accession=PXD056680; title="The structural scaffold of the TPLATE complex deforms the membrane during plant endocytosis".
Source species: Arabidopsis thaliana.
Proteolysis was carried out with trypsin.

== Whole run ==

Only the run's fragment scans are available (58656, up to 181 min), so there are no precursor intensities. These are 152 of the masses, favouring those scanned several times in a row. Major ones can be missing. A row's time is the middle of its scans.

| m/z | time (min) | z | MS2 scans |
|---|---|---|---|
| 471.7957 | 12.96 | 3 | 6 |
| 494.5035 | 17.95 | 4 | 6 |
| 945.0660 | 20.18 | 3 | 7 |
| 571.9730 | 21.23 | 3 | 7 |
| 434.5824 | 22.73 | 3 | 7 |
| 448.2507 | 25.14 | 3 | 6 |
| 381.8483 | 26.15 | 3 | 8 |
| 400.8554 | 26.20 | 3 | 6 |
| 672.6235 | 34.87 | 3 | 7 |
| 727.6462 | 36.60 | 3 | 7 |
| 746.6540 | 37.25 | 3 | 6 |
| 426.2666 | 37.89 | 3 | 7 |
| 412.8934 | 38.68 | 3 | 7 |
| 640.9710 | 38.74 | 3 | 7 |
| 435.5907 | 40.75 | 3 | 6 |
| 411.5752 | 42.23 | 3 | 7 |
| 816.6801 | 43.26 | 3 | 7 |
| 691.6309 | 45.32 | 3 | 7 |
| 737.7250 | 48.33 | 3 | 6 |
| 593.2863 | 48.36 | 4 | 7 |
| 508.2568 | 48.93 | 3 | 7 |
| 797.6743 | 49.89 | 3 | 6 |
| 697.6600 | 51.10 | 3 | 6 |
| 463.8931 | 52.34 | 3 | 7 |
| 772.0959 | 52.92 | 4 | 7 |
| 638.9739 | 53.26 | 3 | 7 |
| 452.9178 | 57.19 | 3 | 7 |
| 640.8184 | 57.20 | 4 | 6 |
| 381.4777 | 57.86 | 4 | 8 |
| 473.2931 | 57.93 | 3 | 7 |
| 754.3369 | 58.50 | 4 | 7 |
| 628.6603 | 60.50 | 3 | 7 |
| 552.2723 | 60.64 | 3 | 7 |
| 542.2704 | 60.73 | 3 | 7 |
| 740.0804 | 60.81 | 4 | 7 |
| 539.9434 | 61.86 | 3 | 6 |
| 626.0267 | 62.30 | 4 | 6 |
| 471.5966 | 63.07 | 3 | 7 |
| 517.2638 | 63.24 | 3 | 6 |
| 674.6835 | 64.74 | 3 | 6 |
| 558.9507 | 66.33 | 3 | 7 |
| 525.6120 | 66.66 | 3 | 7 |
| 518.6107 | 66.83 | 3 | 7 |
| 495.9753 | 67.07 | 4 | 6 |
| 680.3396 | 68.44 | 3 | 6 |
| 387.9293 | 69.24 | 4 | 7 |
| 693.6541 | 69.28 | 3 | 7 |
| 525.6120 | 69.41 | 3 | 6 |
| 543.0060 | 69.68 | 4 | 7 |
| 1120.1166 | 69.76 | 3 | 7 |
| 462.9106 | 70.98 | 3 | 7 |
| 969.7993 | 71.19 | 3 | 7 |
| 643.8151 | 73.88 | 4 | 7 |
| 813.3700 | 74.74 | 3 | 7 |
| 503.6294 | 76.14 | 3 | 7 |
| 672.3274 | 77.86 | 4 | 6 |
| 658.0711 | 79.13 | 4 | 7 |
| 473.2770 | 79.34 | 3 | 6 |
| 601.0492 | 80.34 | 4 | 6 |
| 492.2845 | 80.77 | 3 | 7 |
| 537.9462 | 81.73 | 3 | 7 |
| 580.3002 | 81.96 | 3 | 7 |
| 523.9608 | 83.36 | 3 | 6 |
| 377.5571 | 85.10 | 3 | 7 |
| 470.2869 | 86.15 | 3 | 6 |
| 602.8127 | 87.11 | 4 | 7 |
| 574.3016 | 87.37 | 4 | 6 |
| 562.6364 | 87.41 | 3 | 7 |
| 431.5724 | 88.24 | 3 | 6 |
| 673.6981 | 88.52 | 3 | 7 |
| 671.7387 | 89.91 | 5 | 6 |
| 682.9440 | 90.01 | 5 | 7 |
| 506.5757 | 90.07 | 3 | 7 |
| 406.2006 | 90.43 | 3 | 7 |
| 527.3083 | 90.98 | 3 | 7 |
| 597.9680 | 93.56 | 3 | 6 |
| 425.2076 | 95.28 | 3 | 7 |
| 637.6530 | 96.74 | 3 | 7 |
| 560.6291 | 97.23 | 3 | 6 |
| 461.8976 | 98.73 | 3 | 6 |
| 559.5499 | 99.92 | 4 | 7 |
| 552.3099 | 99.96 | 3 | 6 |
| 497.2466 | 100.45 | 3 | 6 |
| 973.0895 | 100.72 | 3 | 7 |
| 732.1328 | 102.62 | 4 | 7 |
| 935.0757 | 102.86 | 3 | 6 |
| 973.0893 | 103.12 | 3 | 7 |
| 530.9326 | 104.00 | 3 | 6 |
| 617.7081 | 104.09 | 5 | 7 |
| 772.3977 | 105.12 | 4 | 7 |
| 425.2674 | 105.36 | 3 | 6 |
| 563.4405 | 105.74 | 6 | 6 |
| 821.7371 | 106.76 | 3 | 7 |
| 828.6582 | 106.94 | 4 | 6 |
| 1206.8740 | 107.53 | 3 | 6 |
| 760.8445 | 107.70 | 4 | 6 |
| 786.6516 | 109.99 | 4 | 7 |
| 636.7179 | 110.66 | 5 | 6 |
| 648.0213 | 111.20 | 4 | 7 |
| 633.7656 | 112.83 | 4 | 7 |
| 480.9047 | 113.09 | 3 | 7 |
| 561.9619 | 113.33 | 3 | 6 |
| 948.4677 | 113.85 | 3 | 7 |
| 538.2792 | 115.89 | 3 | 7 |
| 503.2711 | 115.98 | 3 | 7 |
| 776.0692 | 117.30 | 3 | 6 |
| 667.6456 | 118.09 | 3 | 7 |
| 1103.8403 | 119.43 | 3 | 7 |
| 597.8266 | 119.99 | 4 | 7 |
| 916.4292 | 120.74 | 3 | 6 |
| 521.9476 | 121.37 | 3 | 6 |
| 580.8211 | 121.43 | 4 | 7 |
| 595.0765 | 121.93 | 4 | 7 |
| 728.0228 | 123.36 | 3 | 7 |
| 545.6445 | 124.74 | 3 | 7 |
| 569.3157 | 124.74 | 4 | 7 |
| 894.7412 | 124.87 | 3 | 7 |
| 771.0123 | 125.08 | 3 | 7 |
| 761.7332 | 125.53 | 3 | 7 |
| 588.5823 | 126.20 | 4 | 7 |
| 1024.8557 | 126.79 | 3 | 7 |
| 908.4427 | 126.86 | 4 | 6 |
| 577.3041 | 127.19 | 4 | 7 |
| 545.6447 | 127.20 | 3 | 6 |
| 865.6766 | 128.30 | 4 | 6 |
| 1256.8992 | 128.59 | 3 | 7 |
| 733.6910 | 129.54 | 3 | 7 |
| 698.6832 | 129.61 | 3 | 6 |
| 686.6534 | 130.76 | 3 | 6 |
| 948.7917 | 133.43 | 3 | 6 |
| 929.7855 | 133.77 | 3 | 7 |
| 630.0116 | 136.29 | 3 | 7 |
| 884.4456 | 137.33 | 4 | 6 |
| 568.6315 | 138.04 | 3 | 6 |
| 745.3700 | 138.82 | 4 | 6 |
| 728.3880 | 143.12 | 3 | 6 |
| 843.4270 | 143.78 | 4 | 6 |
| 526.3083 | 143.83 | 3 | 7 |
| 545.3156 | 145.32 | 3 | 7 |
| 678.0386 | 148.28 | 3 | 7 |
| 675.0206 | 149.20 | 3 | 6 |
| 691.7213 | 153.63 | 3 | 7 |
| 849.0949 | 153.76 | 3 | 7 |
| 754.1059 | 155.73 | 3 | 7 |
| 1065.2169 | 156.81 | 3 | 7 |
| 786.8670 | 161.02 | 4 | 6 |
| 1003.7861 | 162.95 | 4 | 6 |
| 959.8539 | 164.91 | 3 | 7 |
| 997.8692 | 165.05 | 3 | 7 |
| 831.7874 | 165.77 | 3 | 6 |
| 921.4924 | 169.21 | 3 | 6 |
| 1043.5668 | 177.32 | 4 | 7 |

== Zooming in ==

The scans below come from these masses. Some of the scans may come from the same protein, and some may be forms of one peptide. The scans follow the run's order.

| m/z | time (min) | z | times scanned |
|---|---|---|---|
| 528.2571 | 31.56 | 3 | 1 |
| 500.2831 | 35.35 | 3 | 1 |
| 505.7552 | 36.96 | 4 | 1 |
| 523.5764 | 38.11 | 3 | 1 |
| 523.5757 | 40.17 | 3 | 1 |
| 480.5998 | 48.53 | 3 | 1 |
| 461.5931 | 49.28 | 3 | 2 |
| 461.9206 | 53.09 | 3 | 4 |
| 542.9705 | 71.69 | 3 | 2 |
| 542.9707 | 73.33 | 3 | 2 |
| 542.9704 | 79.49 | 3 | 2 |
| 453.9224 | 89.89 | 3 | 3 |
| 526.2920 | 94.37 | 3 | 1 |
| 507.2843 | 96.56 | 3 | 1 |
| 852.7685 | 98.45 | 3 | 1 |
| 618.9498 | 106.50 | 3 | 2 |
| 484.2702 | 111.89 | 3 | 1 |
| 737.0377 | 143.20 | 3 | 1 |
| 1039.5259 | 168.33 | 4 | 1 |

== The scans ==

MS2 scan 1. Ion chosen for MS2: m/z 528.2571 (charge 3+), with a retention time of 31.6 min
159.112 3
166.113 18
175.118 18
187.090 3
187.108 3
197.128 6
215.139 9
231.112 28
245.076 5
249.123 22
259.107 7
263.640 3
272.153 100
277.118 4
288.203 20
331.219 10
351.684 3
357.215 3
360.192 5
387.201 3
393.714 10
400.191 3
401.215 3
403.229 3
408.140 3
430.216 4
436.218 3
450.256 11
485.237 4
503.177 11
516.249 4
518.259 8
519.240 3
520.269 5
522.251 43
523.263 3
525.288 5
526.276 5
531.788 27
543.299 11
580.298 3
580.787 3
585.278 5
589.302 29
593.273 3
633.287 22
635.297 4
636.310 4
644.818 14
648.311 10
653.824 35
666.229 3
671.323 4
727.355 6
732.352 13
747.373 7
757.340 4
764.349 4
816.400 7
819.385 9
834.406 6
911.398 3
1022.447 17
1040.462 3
Proposed sequence: EFEDYIKDPDRR
P(correct): 99%
Other possibilities: none found
Annotated peaks: 166.113 [y2++] | 175.118 [y1+] | 245.076 [ED internal] | 249.123 [a2+] | 259.107 [b2-H2O+] | 263.640 [y4-NH3++] | 272.153 [y4++] | 277.118 [b2+] | 331.219 [y2+] | 357.215 [IKD internal] | 393.714 [y6++] | 408.140 [EDY internal] | 436.218 [y10+++] | 450.256 [y7++] | 485.237 [y11+++] | 503.177 [b4-H2O+] | 522.251 [prec-H2O+++] | 525.288 [y4-H2O+] | 526.276 [y4-NH3+] | 531.788 [y8++] | 543.299 [y4+] | 580.298 [y9-H2O++] | 580.787 [y9-NH3++] | 589.302 [y9++] | 644.818 [y10-H2O++] | 653.824 [y10++] | 727.355 [y11++] | 1022.447 [b8-H2O+] | 1040.462 [b8+]

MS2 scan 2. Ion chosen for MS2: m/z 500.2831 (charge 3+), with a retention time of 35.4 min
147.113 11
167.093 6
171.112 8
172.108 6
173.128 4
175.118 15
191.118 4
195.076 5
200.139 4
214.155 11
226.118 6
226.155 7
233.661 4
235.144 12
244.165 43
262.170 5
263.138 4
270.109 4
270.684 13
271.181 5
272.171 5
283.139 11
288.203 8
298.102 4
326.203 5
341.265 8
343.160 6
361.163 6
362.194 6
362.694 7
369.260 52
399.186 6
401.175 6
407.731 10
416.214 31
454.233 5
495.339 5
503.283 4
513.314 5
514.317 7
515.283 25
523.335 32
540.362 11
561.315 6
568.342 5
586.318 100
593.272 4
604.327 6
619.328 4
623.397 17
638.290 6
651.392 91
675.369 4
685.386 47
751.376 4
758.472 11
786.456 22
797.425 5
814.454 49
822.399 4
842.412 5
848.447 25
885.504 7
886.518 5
Proposed sequence: RIVPGQYVAVD[+57.0215]PK
P(correct): 75%
Other possibilities: none of these 25%
Annotated peaks: 147.113 [y1+] | 171.112 [VA internal] | 226.155 [y2-H2O+] | 233.661 [b4++] | 235.144 [YV-CO internal] | 244.165 [y2+] | 262.170 [b5++] | 263.138 [YV internal] | 270.109 [D[+57.0215]P internal] | 283.139 [PGQ internal] | 326.203 [b6++] | 341.265 [a3+] | 343.160 [AVD[+57.0215] internal] | 369.260 [b3+] | 399.186 [y3-NH3+] | 407.731 [b7++] | 416.214 [y3+] | 495.339 [a5+] | 515.283 [y4+] | 523.335 [b5+] | 586.318 [y5+] | 623.397 [a6+] | 651.392 [b6+] | 685.386 [y6+] | 786.456 [a7+] | 797.425 [b7-NH3+] | 814.454 [b7+] | 848.447 [y7+]

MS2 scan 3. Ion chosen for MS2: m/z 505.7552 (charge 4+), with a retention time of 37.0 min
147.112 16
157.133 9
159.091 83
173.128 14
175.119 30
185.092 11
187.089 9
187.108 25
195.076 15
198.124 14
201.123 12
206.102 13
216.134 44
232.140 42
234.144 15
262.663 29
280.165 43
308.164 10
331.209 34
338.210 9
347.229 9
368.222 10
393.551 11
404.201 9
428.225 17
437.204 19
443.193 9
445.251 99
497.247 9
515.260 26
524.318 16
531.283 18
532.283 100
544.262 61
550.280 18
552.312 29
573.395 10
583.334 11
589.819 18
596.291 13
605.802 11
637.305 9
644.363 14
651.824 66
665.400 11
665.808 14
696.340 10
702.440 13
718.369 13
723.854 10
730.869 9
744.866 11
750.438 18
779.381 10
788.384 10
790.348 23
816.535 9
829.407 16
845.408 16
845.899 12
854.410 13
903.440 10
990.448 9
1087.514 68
Proposed sequence: SKPSLGNRPSYDWSNVGR
P(correct): 90%
Other possibilities: none found
Annotated peaks: 159.091 [imm. W] | 173.128 [SL-CO internal] | 175.119 [y1+] | 185.092 [PS internal] | 198.124 [b2-H2O+] | 201.123 [SL internal] | 216.134 [b2+] | 232.140 [y2+] | 331.209 [y3+] | 428.225 [y4-NH3+] | 445.251 [y4+] | 515.260 [y5-NH3+] | 532.283 [y5+] | 552.312 [b6-H2O+] | 651.824 [b12++] | 718.369 [y6+] | 744.866 [b13++] | 779.381 [b14-H2O++] | 788.384 [b14++] | 845.408 [b15++] | 845.899 [y15-NH3++] | 854.410 [y15++]

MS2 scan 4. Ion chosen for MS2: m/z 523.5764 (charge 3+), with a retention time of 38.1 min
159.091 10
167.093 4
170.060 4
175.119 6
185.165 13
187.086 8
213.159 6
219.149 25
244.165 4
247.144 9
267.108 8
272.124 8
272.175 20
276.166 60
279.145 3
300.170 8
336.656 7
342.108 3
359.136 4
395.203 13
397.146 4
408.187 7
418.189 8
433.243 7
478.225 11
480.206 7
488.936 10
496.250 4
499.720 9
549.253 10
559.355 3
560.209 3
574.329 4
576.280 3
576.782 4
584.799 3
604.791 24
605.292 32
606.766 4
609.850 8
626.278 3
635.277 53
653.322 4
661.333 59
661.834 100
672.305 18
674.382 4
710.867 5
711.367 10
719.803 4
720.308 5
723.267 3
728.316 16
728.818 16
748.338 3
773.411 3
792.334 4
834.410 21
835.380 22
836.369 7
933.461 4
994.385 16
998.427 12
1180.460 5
Proposed sequence: LWGDVYYH[+57.0215]SDTR
P(correct): 90%
Other possibilities: none found
Annotated peaks: 159.091 [imm. W] | 175.119 [y1+] | 272.124 [GDV internal] | 272.175 [a2+] | 276.166 [y2+] | 300.170 [b2+] | 336.656 [y5++] | 359.136 [WGD internal] | 397.146 [H[+57.0215]SD internal] | 418.189 [y6++] | 478.225 [y4+] | 499.720 [y7++] | 549.253 [y8++] | 560.209 [YH[+57.0215]SD internal] | 606.766 [y9++] | 626.278 [y10-H2O++] | 635.277 [y10++] | 672.305 [y5+] | 719.803 [y11-NH3++] | 720.308 [y11-NH3++ isotope] | 728.316 [y11++] | 728.818 [y11++ isotope] | 998.427 [y7+]

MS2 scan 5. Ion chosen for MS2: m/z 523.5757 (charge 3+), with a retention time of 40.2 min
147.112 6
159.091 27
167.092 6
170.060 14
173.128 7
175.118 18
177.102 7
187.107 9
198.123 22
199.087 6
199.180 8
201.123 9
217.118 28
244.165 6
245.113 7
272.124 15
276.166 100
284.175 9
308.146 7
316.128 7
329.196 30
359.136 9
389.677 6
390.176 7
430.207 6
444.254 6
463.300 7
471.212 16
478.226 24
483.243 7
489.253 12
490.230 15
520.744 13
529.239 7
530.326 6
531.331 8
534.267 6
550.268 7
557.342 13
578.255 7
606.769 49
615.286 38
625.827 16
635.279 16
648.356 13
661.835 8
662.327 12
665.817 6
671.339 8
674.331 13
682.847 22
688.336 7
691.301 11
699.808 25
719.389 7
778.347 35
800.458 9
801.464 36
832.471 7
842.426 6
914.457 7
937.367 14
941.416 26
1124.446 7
The same precursor as scan 4, but 2 min later. A modification may sit on another residue here, which would move the fragments between the two sites. Recurring here: that scan's y1+, y2+ and y4+.
Proposed sequence: [+57.0215]-LWGDVYYHSDTR
P(correct): 90%
Other possibilities: none found
Annotated peaks: 159.091 [imm. W] | 175.118 [y1+] | 272.124 [GDV internal] | 276.166 [y2+] | 308.146 [y5++] | 329.196 [a2+] | 359.136 [WGD internal] | 389.677 [y6++] | 471.212 [y7++] | 478.226 [y4+] | 520.744 [y8++] | 529.239 [b4+] | 578.255 [y9++] | 606.769 [y10++] | 615.286 [y5+] | 691.301 [y11-NH3++] | 699.808 [y11++] | 778.347 [y6+] | 941.416 [y7+]

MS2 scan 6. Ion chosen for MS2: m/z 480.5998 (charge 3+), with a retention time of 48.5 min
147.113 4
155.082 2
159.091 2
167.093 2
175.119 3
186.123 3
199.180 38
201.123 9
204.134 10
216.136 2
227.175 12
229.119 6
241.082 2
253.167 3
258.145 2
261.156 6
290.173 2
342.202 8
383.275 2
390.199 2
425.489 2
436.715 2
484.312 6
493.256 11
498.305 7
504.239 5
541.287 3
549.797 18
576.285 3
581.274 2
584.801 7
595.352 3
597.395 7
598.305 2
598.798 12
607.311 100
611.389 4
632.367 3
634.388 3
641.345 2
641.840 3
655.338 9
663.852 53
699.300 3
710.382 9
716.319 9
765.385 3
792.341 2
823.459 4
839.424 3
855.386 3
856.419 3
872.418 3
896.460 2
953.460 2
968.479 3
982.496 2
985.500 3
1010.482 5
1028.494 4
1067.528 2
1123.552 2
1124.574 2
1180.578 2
Proposed sequence: ILDLLRPDE[+57.0215]NGK
P(correct): 70%
Other possibilities: none of these 30%
Annotated peaks: 147.113 [y1+] | 186.123 [y2-H2O+] | 199.180 [a2+] | 201.123 [LD-CO internal] | 204.134 [y2+] | 227.175 [b2+] | 229.119 [LD internal] | 342.202 [b3+] | 383.275 [LLR internal] | 436.715 [y7++] | 493.256 [y8++] | 498.305 [DLLR internal] | 504.239 [y4+] | 541.287 [y9-NH3++] | 549.797 [y9++] | 598.305 [y10-H2O++] | 598.798 [y10-NH3++] | 607.311 [y10++] | 655.338 [y11-NH3++] | 663.852 [y11++] | 699.300 [y6-NH3+] | 716.319 [y6+] | 855.386 [y7-NH3+] | 872.418 [y7+] | 968.479 [y8-NH3+] | 985.500 [y8+]

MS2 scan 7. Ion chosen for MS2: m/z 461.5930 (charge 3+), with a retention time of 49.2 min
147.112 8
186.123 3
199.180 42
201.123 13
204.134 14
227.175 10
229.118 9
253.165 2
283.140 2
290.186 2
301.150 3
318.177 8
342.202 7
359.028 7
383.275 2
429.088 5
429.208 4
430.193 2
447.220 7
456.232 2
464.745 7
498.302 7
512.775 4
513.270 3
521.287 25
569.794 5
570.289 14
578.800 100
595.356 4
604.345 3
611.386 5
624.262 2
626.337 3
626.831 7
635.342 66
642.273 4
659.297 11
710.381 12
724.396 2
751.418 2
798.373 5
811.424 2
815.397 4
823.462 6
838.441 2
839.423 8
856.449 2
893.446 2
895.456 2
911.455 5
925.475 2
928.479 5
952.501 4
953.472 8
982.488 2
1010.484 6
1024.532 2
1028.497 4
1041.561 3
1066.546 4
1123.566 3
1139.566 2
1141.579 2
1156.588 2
Proposed sequence: ILDLLRPDENGK
P(correct): 99%
Other possibilities: none found
Annotated peaks: 147.112 [y1+] | 186.123 [y2-H2O+] | 199.180 [a2+] | 201.123 [LD-CO internal] | 204.134 [y2+] | 227.175 [b2+] | 229.118 [LD internal] | 301.150 [y3-NH3+] | 318.177 [y3+] | 342.202 [b3+] | 383.275 [LLR internal] | 429.208 [y4-H2O+] | 430.193 [y4-NH3+] | 447.220 [y4+] | 456.232 [y8-NH3++] | 464.745 [y8++] | 498.302 [DLLR internal] | 512.775 [y9-NH3++] | 521.287 [y9++] | 569.794 [y10-H2O++] | 570.289 [y10-NH3++] | 578.800 [y10++] | 626.337 [y11-H2O++] | 626.831 [y11-NH3++] | 635.342 [y11++] | 642.273 [y6-NH3+] | 659.297 [y6+] | 798.373 [y7-NH3+] | 815.397 [y7+] | 911.455 [y8-NH3+] | 928.479 [y8+] | 1024.532 [y9-NH3+] | 1041.561 [y9+] | 1139.566 [y10-NH3+] | 1156.588 [y10+]

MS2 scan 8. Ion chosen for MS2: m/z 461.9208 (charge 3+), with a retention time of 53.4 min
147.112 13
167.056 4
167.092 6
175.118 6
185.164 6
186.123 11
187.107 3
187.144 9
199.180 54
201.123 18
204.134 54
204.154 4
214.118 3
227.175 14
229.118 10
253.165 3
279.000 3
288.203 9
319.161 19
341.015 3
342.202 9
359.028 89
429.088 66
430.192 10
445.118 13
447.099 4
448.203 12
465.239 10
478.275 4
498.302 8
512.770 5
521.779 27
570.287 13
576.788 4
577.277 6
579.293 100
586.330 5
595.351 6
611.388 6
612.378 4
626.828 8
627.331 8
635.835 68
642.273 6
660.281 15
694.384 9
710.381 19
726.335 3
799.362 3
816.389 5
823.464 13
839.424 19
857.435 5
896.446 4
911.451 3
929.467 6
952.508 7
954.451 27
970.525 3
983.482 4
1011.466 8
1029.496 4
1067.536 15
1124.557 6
Against scan 7, the neutral mass is about 0.98 Da heavier. The peaks in common include scan 7's b2+, b3+, y1+ and y2+. Shifted by that mass: scan 7's y3+ to 319.161, y4+ to 448.203, y6+ to 660.281, y7+ to 816.389, y8+ to 929.467.
Proposed sequence: ILDLLRPDEN[+0.9840]GK
P(correct): 99%
Other possibilities: none found
Annotated peaks: 147.112 [y1+] | 186.123 [y2-H2O+] | 187.107 [y2-NH3+] | 199.180 [a2+] | 201.123 [LD-CO internal] | 204.134 [y2+] | 227.175 [b2+] | 229.118 [LD internal] | 319.161 [y3+] | 342.202 [b3+] | 430.192 [y4-H2O+] | 448.203 [y4+] | 465.239 [y8++] | 498.302 [DLLR internal] | 512.770 [y9-H2O++] | 521.779 [y9++] | 570.287 [y10-H2O++] | 579.293 [y10++] | 626.828 [y11-H2O++] | 627.331 [y11-H2O++ isotope] | 635.835 [y11++] | 642.273 [y6-H2O+] | 660.281 [y6+] | 799.362 [y7-NH3+] | 816.389 [y7+] | 911.451 [y8-H2O+] | 929.467 [y8+]

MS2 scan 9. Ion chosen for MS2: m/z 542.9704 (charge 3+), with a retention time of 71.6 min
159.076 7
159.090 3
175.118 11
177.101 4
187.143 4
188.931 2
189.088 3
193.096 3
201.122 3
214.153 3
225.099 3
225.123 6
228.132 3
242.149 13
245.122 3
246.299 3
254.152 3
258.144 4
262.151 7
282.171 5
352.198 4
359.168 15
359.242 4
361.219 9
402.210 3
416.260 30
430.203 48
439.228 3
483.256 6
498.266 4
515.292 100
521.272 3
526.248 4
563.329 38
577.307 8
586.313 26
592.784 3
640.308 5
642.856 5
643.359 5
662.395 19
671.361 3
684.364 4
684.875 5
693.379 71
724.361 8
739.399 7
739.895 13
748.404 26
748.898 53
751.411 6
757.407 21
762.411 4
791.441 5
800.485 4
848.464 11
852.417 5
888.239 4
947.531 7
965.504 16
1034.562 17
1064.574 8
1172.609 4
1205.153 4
Proposed sequence: IQTIHSVE[+57.0215]VFGAIR
P(correct): 75%
Other possibilities: none of these 25%
Annotated peaks: 175.118 [y1+] | 214.153 [a2+] | 225.099 [HS internal] | 225.123 [b2-NH3+] | 242.149 [b2+] | 282.171 [y5++] | 352.198 [TIH internal] | 359.242 [y3+] | 416.260 [y4+] | 439.228 [TIHS internal] | 483.256 [b8++] | 563.329 [y5+] | 577.307 [y10-H2O++] | 586.313 [y10++] | 642.856 [y11++] | 643.359 [y11++ isotope] | 662.395 [y6+] | 693.379 [y12++] | 748.404 [y13-H2O++] | 748.898 [y13-NH3++] | 757.407 [y13++] | 762.411 [b7-NH3+] | 848.464 [y7+] | 947.531 [y8+] | 965.504 [b8+] | 1034.562 [y9+] | 1064.574 [b9+]

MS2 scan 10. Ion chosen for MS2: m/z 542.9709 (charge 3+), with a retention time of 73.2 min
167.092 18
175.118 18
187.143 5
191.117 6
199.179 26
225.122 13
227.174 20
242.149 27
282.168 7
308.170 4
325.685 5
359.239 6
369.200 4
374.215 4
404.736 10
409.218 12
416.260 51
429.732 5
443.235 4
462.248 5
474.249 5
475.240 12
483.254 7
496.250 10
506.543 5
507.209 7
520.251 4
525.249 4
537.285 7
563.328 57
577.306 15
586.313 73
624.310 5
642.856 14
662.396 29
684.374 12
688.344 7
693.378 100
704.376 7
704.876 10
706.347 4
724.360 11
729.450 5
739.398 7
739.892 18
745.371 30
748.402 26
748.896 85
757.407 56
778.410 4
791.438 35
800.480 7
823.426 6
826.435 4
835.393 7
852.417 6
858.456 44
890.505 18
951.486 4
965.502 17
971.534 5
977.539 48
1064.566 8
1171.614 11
Proposed sequence: IQTIH[+57.0215]SVEVFGAIR
P(correct): 90%
Other possibilities: none found
Annotated peaks: 175.118 [y1+] | 225.122 [b2-NH3+] | 242.149 [b2+] | 282.168 [y5++] | 308.170 [IH[+57.0215] internal] | 325.685 [b5++] | 359.239 [y3+] | 369.200 [b6++] | 409.218 [TIH[+57.0215] internal] | 416.260 [y4+] | 474.249 [b8-H2O++] | 483.254 [b8++] | 496.250 [TIH[+57.0215]S internal] | 563.328 [y5+] | 577.306 [y10-H2O++] | 586.313 [y10++] | 642.856 [y11++] | 662.396 [y6+] | 684.374 [y12-H2O++] | 693.378 [y12++] | 748.402 [y13-H2O++] | 748.896 [y13-NH3++] | 757.407 [y13++] | 791.438 [y7+] | 890.505 [y8+] | 965.502 [b8+] | 977.539 [y9+] | 1064.566 [b9+] | 1171.614 [y10+]

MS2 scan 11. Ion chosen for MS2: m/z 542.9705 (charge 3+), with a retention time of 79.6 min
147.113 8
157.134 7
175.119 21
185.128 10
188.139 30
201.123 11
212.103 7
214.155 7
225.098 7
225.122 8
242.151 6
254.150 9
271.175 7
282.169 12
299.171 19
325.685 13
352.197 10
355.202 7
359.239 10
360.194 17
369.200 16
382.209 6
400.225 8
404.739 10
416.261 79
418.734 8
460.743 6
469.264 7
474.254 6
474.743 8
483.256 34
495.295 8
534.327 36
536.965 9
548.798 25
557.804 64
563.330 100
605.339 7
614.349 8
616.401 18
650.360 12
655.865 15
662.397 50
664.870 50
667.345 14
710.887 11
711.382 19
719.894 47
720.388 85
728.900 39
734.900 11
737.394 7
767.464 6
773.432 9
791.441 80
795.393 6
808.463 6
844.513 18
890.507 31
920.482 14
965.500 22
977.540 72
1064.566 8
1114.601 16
Same precursor as scan 10, but 6 min later. A modification may sit on another residue here, which would move the fragments between the two sites. Shared peaks include that scan's y3+, y4+, y5+, y5++, y6+, y7+, y8+ and y9+.
Proposed sequence: [+57.0215]-IQTIHSVEVFGAIR
P(correct): 70%
Other possibilities: none of these 30%
Annotated peaks: 157.134 [AI-CO internal] | 175.119 [y1+] | 185.128 [AI internal] | 225.098 [HS internal] | 242.151 [GAI internal] | 271.175 [a2+] | 282.169 [y5++] | 299.171 [b2+] | 325.685 [b5++] | 352.197 [TIH internal] | 359.239 [y3+] | 360.194 [b6-H2O++] | 369.200 [b6++] | 382.209 [b3-H2O+] | 416.261 [y4+] | 418.734 [b7++] | 474.254 [b8-H2O++] | 474.743 [b8-NH3++] | 483.256 [b8++] | 495.295 [b4-H2O+] | 536.965 [prec-H2O+++] | 548.798 [y10-H2O++] | 557.804 [y10++] | 563.330 [y5+] | 605.339 [y11-H2O++] | 614.349 [y11++] | 650.360 [b5+] | 655.865 [y12-H2O++] | 662.397 [y6+] | 664.870 [y12++] | 719.894 [y13-H2O++] | 720.388 [y13-NH3++] | 728.900 [y13++] | 737.394 [b6+] | 773.432 [y7-H2O+] | 791.441 [y7+] | 890.507 [y8+] | 965.500 [b8+] | 977.540 [y9+] | 1064.566 [b9+] | 1114.601 [y10+]

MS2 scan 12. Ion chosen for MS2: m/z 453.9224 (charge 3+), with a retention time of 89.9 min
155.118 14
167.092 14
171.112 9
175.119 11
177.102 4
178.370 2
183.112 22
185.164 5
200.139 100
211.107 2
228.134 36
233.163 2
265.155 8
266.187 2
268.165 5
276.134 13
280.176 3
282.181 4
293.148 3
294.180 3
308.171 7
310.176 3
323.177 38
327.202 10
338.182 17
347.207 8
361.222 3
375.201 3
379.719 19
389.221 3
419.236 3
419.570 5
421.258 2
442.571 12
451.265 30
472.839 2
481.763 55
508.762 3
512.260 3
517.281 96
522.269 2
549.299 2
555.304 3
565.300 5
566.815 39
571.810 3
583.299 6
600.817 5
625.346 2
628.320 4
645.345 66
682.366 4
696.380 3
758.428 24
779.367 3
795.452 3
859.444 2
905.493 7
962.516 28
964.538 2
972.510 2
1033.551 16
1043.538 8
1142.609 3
Proposed sequence: NLVAGFIH[+57.0215]IYR
P(correct): 90%
Other possibilities: none found
Annotated peaks: 171.112 [VA internal] | 175.119 [y1+] | 200.139 [a2+] | 211.107 [b2-NH3+] | 228.134 [b2+] | 276.134 [AGF internal] | 280.176 [IH[+57.0215]-CO internal] | 308.171 [IH[+57.0215] internal] | 310.176 [b3-NH3+] | 323.177 [y4++] | 327.202 [b3+] | 338.182 [y2+] | 375.201 [VAGF internal] | 379.719 [y5++] | 421.258 [IH[+57.0215]I internal] | 451.265 [y3+] | 481.763 [y7++] | 512.260 [GFIH[+57.0215] internal] | 517.281 [y8++] | 566.815 [y9++] | 628.320 [y4-NH3+] | 645.345 [y4+] | 758.428 [y5+] | 905.493 [y6+] | 962.516 [y7+] | 1033.551 [y8+]

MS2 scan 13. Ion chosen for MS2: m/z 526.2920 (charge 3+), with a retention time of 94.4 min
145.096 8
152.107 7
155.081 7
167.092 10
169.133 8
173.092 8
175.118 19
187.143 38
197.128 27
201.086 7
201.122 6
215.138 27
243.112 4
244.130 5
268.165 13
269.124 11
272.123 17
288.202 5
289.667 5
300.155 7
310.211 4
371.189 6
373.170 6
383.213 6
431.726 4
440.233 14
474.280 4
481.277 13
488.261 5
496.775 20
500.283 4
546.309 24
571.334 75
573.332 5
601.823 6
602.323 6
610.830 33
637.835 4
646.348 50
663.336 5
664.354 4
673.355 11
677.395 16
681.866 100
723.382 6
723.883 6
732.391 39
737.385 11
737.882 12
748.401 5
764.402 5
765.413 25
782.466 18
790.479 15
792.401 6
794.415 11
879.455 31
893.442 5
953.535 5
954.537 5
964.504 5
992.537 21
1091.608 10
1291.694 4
Proposed sequence: LTAAEVLNH[+57.0215]PWIR
P(correct): 90%
Other possibilities: none found
Annotated peaks: 145.096 [TA-CO internal] | 155.081 [TA-H2O internal] | 173.092 [TA internal] | 175.118 [y1+] | 187.143 [a2+] | 197.128 [b2-H2O+] | 201.086 [AE internal] | 215.138 [b2+] | 244.130 [TAA internal] | 268.165 [b3-H2O+] | 272.123 [AAE internal] | 288.202 [y2+] | 300.155 [AEV internal] | 371.189 [AAEV internal] | 373.170 [TAAE internal] | 383.213 [y5++] | 440.233 [y6++] | 474.280 [y3+] | 488.261 [y7-NH3++] | 496.775 [y7++] | 546.309 [y8++] | 571.334 [y4+] | 601.823 [y9-H2O++] | 602.323 [y9-NH3++] | 610.830 [y9++] | 637.835 [y10-NH3++] | 646.348 [y10++] | 673.355 [y11-NH3++] | 681.866 [y11++] | 723.382 [y12-H2O++] | 723.883 [y12-NH3++] | 732.391 [y12++] | 765.413 [y5+] | 879.455 [y6+] | 992.537 [y7+] | 1091.608 [y8+] | 1291.694 [y10+]

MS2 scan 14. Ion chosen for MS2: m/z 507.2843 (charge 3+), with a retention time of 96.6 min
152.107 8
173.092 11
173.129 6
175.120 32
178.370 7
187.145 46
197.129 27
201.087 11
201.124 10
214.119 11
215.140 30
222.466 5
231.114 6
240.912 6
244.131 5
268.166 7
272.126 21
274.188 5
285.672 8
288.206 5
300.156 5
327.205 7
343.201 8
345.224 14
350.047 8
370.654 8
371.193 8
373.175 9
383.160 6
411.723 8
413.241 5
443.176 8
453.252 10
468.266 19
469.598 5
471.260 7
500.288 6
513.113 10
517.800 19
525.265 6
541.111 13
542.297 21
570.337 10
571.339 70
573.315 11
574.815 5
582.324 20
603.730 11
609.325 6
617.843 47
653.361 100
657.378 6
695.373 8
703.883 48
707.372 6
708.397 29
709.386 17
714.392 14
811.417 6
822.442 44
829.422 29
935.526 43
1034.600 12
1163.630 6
Relative to scan 13, this peptide measures about 57.02 Da lighter. Shared peaks include that scan's b2+, y1+, y2+ and y4+. Moved by the same mass, divided by the ion's charge: scan 13's y5+ to 708.397, y6+ to 822.442, y6++ to 411.723, y7+ to 935.526, y7++ to 468.266.
Proposed sequence: LTAAEVLNHPWIR
P(correct): 99%
Other possibilities: none found
Annotated peaks: 173.092 [TA internal] | 175.120 [y1+] | 187.145 [a2+] | 197.129 [b2-H2O+] | 201.087 [AE internal] | 215.140 [b2+] | 244.131 [TAA internal] | 268.166 [b3-H2O+] | 272.126 [AAE internal] | 288.206 [y2+] | 300.156 [AEV internal] | 327.205 [VLN internal] | 371.193 [AAEV internal] | 373.175 [TAAE internal] | 411.723 [y6++] | 413.241 [AEVL internal] | 468.266 [y7++] | 517.800 [y8++] | 571.339 [y4+] | 573.315 [y9-H2O++] | 582.324 [y9++] | 609.325 [y10-NH3++] | 617.843 [y10++] | 653.361 [y11++] | 695.373 [y12-NH3++] | 703.883 [y12++] | 708.397 [y5+] | 822.442 [y6+] | 935.526 [y7+] | 1034.600 [y8+] | 1163.630 [y9+]

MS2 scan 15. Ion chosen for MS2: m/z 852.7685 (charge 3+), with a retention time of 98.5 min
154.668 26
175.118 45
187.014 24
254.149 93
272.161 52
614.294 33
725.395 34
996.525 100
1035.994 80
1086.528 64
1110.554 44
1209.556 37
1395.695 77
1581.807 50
Proposed sequence: ASIITPTYQWGEVNPSSTGVVH[+57.0215]R
P(correct): 35%
Other possibilities: none of these 65%
Annotated peaks: 175.118 [y1+] | 254.149 [b3-H2O+] | 272.161 [b3+] | 725.395 [y6+] | 996.525 [y9+] | 1035.994 [y18++] | 1086.528 [y19++] | 1110.554 [y10+] | 1395.695 [y13+] | 1581.807 [y14+]

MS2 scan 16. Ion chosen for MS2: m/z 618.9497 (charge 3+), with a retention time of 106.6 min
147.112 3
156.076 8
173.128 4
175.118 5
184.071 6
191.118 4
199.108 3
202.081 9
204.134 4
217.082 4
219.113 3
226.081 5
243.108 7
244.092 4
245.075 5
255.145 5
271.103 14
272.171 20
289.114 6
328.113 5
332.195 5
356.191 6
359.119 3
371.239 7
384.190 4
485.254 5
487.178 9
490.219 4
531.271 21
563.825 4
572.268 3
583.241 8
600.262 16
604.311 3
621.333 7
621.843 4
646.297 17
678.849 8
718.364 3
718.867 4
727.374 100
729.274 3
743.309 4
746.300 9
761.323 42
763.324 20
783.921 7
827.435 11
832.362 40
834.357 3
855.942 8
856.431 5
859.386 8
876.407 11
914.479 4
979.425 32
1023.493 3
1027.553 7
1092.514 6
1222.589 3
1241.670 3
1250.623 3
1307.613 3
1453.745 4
Proposed sequence: DENQLYIFADDC[+57.0215]VPR
P(correct): 99%
Other possibilities: none found
Annotated peaks: 175.118 [y1+] | 191.118 [FA-CO internal] | 217.082 [a2+] | 219.113 [FA internal] | 226.081 [EN-H2O internal] | 243.108 [NQ internal] | 244.092 [EN internal] | 245.075 [b2+] | 255.145 [y2-NH3+] | 272.171 [y2+] | 332.195 [IFA internal] | 356.191 [NQL internal] | 359.119 [b3+] | 371.239 [y3+] | 487.178 [b4+] | 490.219 [y8++] | 531.271 [y4+] | 572.268 [a5+] | 583.241 [b5-NH3+] | 600.262 [b5+] | 646.297 [y5+] | 743.309 [y6-H2O+] | 746.300 [b6-NH3+] | 761.323 [y6+] | 763.324 [b6+] | 832.362 [y7+] | 859.386 [b7-NH3+] | 876.407 [b7+] | 979.425 [y8+] | 1092.514 [y9+]

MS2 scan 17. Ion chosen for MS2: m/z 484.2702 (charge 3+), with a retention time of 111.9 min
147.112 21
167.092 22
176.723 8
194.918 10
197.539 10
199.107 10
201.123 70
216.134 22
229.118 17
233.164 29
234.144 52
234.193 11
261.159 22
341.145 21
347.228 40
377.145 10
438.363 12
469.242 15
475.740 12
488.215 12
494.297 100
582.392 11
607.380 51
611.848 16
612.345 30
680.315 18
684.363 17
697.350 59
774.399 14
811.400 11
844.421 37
Proposed sequence: DLKPENFLFLSK
P(correct): 99%
Other possibilities: none found
Annotated peaks: 147.112 [y1+] | 201.123 [a2+] | 216.134 [y2-H2O+] | 229.118 [b2+] | 233.164 [FL-CO internal] | 234.144 [y2+] | 261.159 [FL internal] | 341.145 [PEN internal] | 347.228 [y3+] | 469.242 [KPEN internal] | 488.215 [PENF internal] | 494.297 [y4+] | 607.380 [y5+] | 611.848 [y10++] | 697.350 [b6+] | 844.421 [b7+]

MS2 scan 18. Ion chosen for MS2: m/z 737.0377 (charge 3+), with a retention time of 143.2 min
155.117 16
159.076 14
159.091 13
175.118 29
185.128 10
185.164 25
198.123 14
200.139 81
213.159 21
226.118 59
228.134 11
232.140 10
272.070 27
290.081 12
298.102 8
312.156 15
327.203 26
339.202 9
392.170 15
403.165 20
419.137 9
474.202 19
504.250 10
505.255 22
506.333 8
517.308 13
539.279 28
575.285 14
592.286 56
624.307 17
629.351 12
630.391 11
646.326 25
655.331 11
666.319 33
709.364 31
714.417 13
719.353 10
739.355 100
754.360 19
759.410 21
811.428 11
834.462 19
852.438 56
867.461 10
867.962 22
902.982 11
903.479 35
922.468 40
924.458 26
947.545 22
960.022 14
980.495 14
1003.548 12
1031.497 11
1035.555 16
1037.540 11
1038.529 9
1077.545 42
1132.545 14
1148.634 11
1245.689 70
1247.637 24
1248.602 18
Proposed sequence: VLNIFEEE[+57.0215]TPQIFSLC[+57.0215]GR
P(correct): 25%
Other possibilities: VLNIFEE[+57.0215]ETPQIFSLC[+57.0215]GR 25%; VLNIFE[+57.0215]EETPQIFSLC[+57.0215]GR 25%; none of these 25%
Annotated peaks, assuming the first: 175.118 [y1+] | 185.164 [a2+] | 213.159 [b2+] | 232.140 [y2+] | 327.203 [b3+] | 339.202 [PQI internal] | 392.170 [y3+] | 505.255 [y4+] | 539.279 [y9++] | 592.286 [y5+] | 666.319 [y16+++] | 739.355 [y6+] | 852.438 [y7+] | 980.495 [y8+] | 1031.497 [b8+] | 1077.545 [y9+] | 1132.545 [b9+]

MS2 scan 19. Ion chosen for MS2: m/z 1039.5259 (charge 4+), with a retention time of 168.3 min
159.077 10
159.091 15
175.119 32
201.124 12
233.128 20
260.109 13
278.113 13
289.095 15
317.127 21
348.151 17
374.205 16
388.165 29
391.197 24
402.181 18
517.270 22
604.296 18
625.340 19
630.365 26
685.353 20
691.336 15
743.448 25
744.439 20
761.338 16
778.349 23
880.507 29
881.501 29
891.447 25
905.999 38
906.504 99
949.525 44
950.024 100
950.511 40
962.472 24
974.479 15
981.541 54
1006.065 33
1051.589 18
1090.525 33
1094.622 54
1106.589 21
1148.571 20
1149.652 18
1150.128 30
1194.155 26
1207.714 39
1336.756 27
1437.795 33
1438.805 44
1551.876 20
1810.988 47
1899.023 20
Proposed sequence: VC[+57.0215]GAIYNLAQGYEDSGASSSLLSPYLTEIITHLLAAAER via the M+1 peak
P(correct): 99%
Other possibilities: none found
Annotated peaks: 159.077 [AS internal] | 175.119 [y1+] | 201.124 [SL internal] | 260.109 [b2+] | 278.113 [YN internal] | 289.095 [C[+57.0215]GA internal] | 317.127 [b3+] | 374.205 [PYL internal] | 388.165 [b4+] | 391.197 [IYN internal] | 402.181 [C[+57.0215]GAI internal] | 517.270 [y5+] | 604.296 [PYLTE internal] | 630.365 [y6+] | 743.448 [y7+] | 761.338 [b7-NH3+] | 778.349 [b7+] | 880.507 [y8+] | 891.447 [b8+] | 905.999 [y16++] | 906.504 [y16++ isotope] | 949.525 [y17++] | 950.024 [y17++ isotope] | 962.472 [b9+] | 981.541 [y9+] | 1006.065 [y18++] | 1090.525 [b10+] | 1094.622 [y10+] | 1149.652 [y21++] | 1207.714 [y11+] | 1336.756 [y12+] | 1437.795 [y13+] | 1438.805 [y13+ isotope] | 1810.988 [y16+]

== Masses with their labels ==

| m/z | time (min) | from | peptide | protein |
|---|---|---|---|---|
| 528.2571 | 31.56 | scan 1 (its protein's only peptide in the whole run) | EFEDYIKDPDRR | AP3BA (rests on one peptide) |
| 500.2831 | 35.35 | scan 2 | RIVPGQYVAVD[+57.0215]PK (uncertain) | SAP130A, if the peptide is right |
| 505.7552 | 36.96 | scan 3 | SKPSLGNRPSYDWSNVGR | KEG |
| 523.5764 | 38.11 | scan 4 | LWGDVYYH[+57.0215]SDTR | CLO |
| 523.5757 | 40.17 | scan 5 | [+57.0215]-LWGDVYYHSDTR | CLO |
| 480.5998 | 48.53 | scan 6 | ILDLLRPDE[+57.0215]NGK (uncertain) | SAP130A, if the peptide is right |
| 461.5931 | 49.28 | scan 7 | ILDLLRPDENGK | SAP130A |
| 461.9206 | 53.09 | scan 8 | ILDLLRPDEN[+0.9840]GK | SAP130A |
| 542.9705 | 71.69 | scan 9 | IQTIHSVE[+57.0215]VFGAIR (uncertain) | SAP130A, if the peptide is right |
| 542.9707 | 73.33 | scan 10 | IQTIH[+57.0215]SVEVFGAIR | SAP130A |
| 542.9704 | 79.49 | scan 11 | [+57.0215]-IQTIHSVEVFGAIR (uncertain) | SAP130A, if the peptide is right |
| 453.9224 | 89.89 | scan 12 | NLVAGFIH[+57.0215]IYR | SAP130A |
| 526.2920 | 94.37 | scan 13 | LTAAEVLNH[+57.0215]PWIR | CPK3 |
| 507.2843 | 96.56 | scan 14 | LTAAEVLNHPWIR | CPK3 |
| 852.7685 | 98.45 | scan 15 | ASIITPTYQWGEVNPSSTGVVH[+57.0215]R (only a guess) | a variant or close relative of KEG, if the peptide is right |
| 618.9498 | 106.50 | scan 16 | DENQLYIFADDC[+57.0215]VPR | SAP130A |
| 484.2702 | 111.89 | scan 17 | DLKPENFLFLSK | CPK3 |
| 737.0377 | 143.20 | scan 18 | VLNIFEEE[+57.0215]TPQIFSLC[+57.0215]GR (only a guess) | SAP130A, if the peptide is right |
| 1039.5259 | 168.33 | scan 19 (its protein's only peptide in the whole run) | VC[+57.0215]GAIYNLAQGYEDSGASSSLLSPYLTEIITHLLAAAER via the M+1 peak | Importin N-terminal domain-containing protein (A0A178VBV4) (rests on one peptide) |

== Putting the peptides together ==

- Scans 7, 8, 10, 12 and 16: 4 peptides of Spliceosome-associated protein 130 A (SAP130A, P0DKL4). These scans cover residues 37-62, 917-927 and 1015-1029 of its 1214 residues. Scans 2, 6, 9, 11 and 18 may belong here too.
- Scans 13, 14 and 17: 2 peptides of Calcium-dependent protein kinase 3 (CPK3, Q42479). These scans cover residues 202-213 and 325-337 of its 529 residues.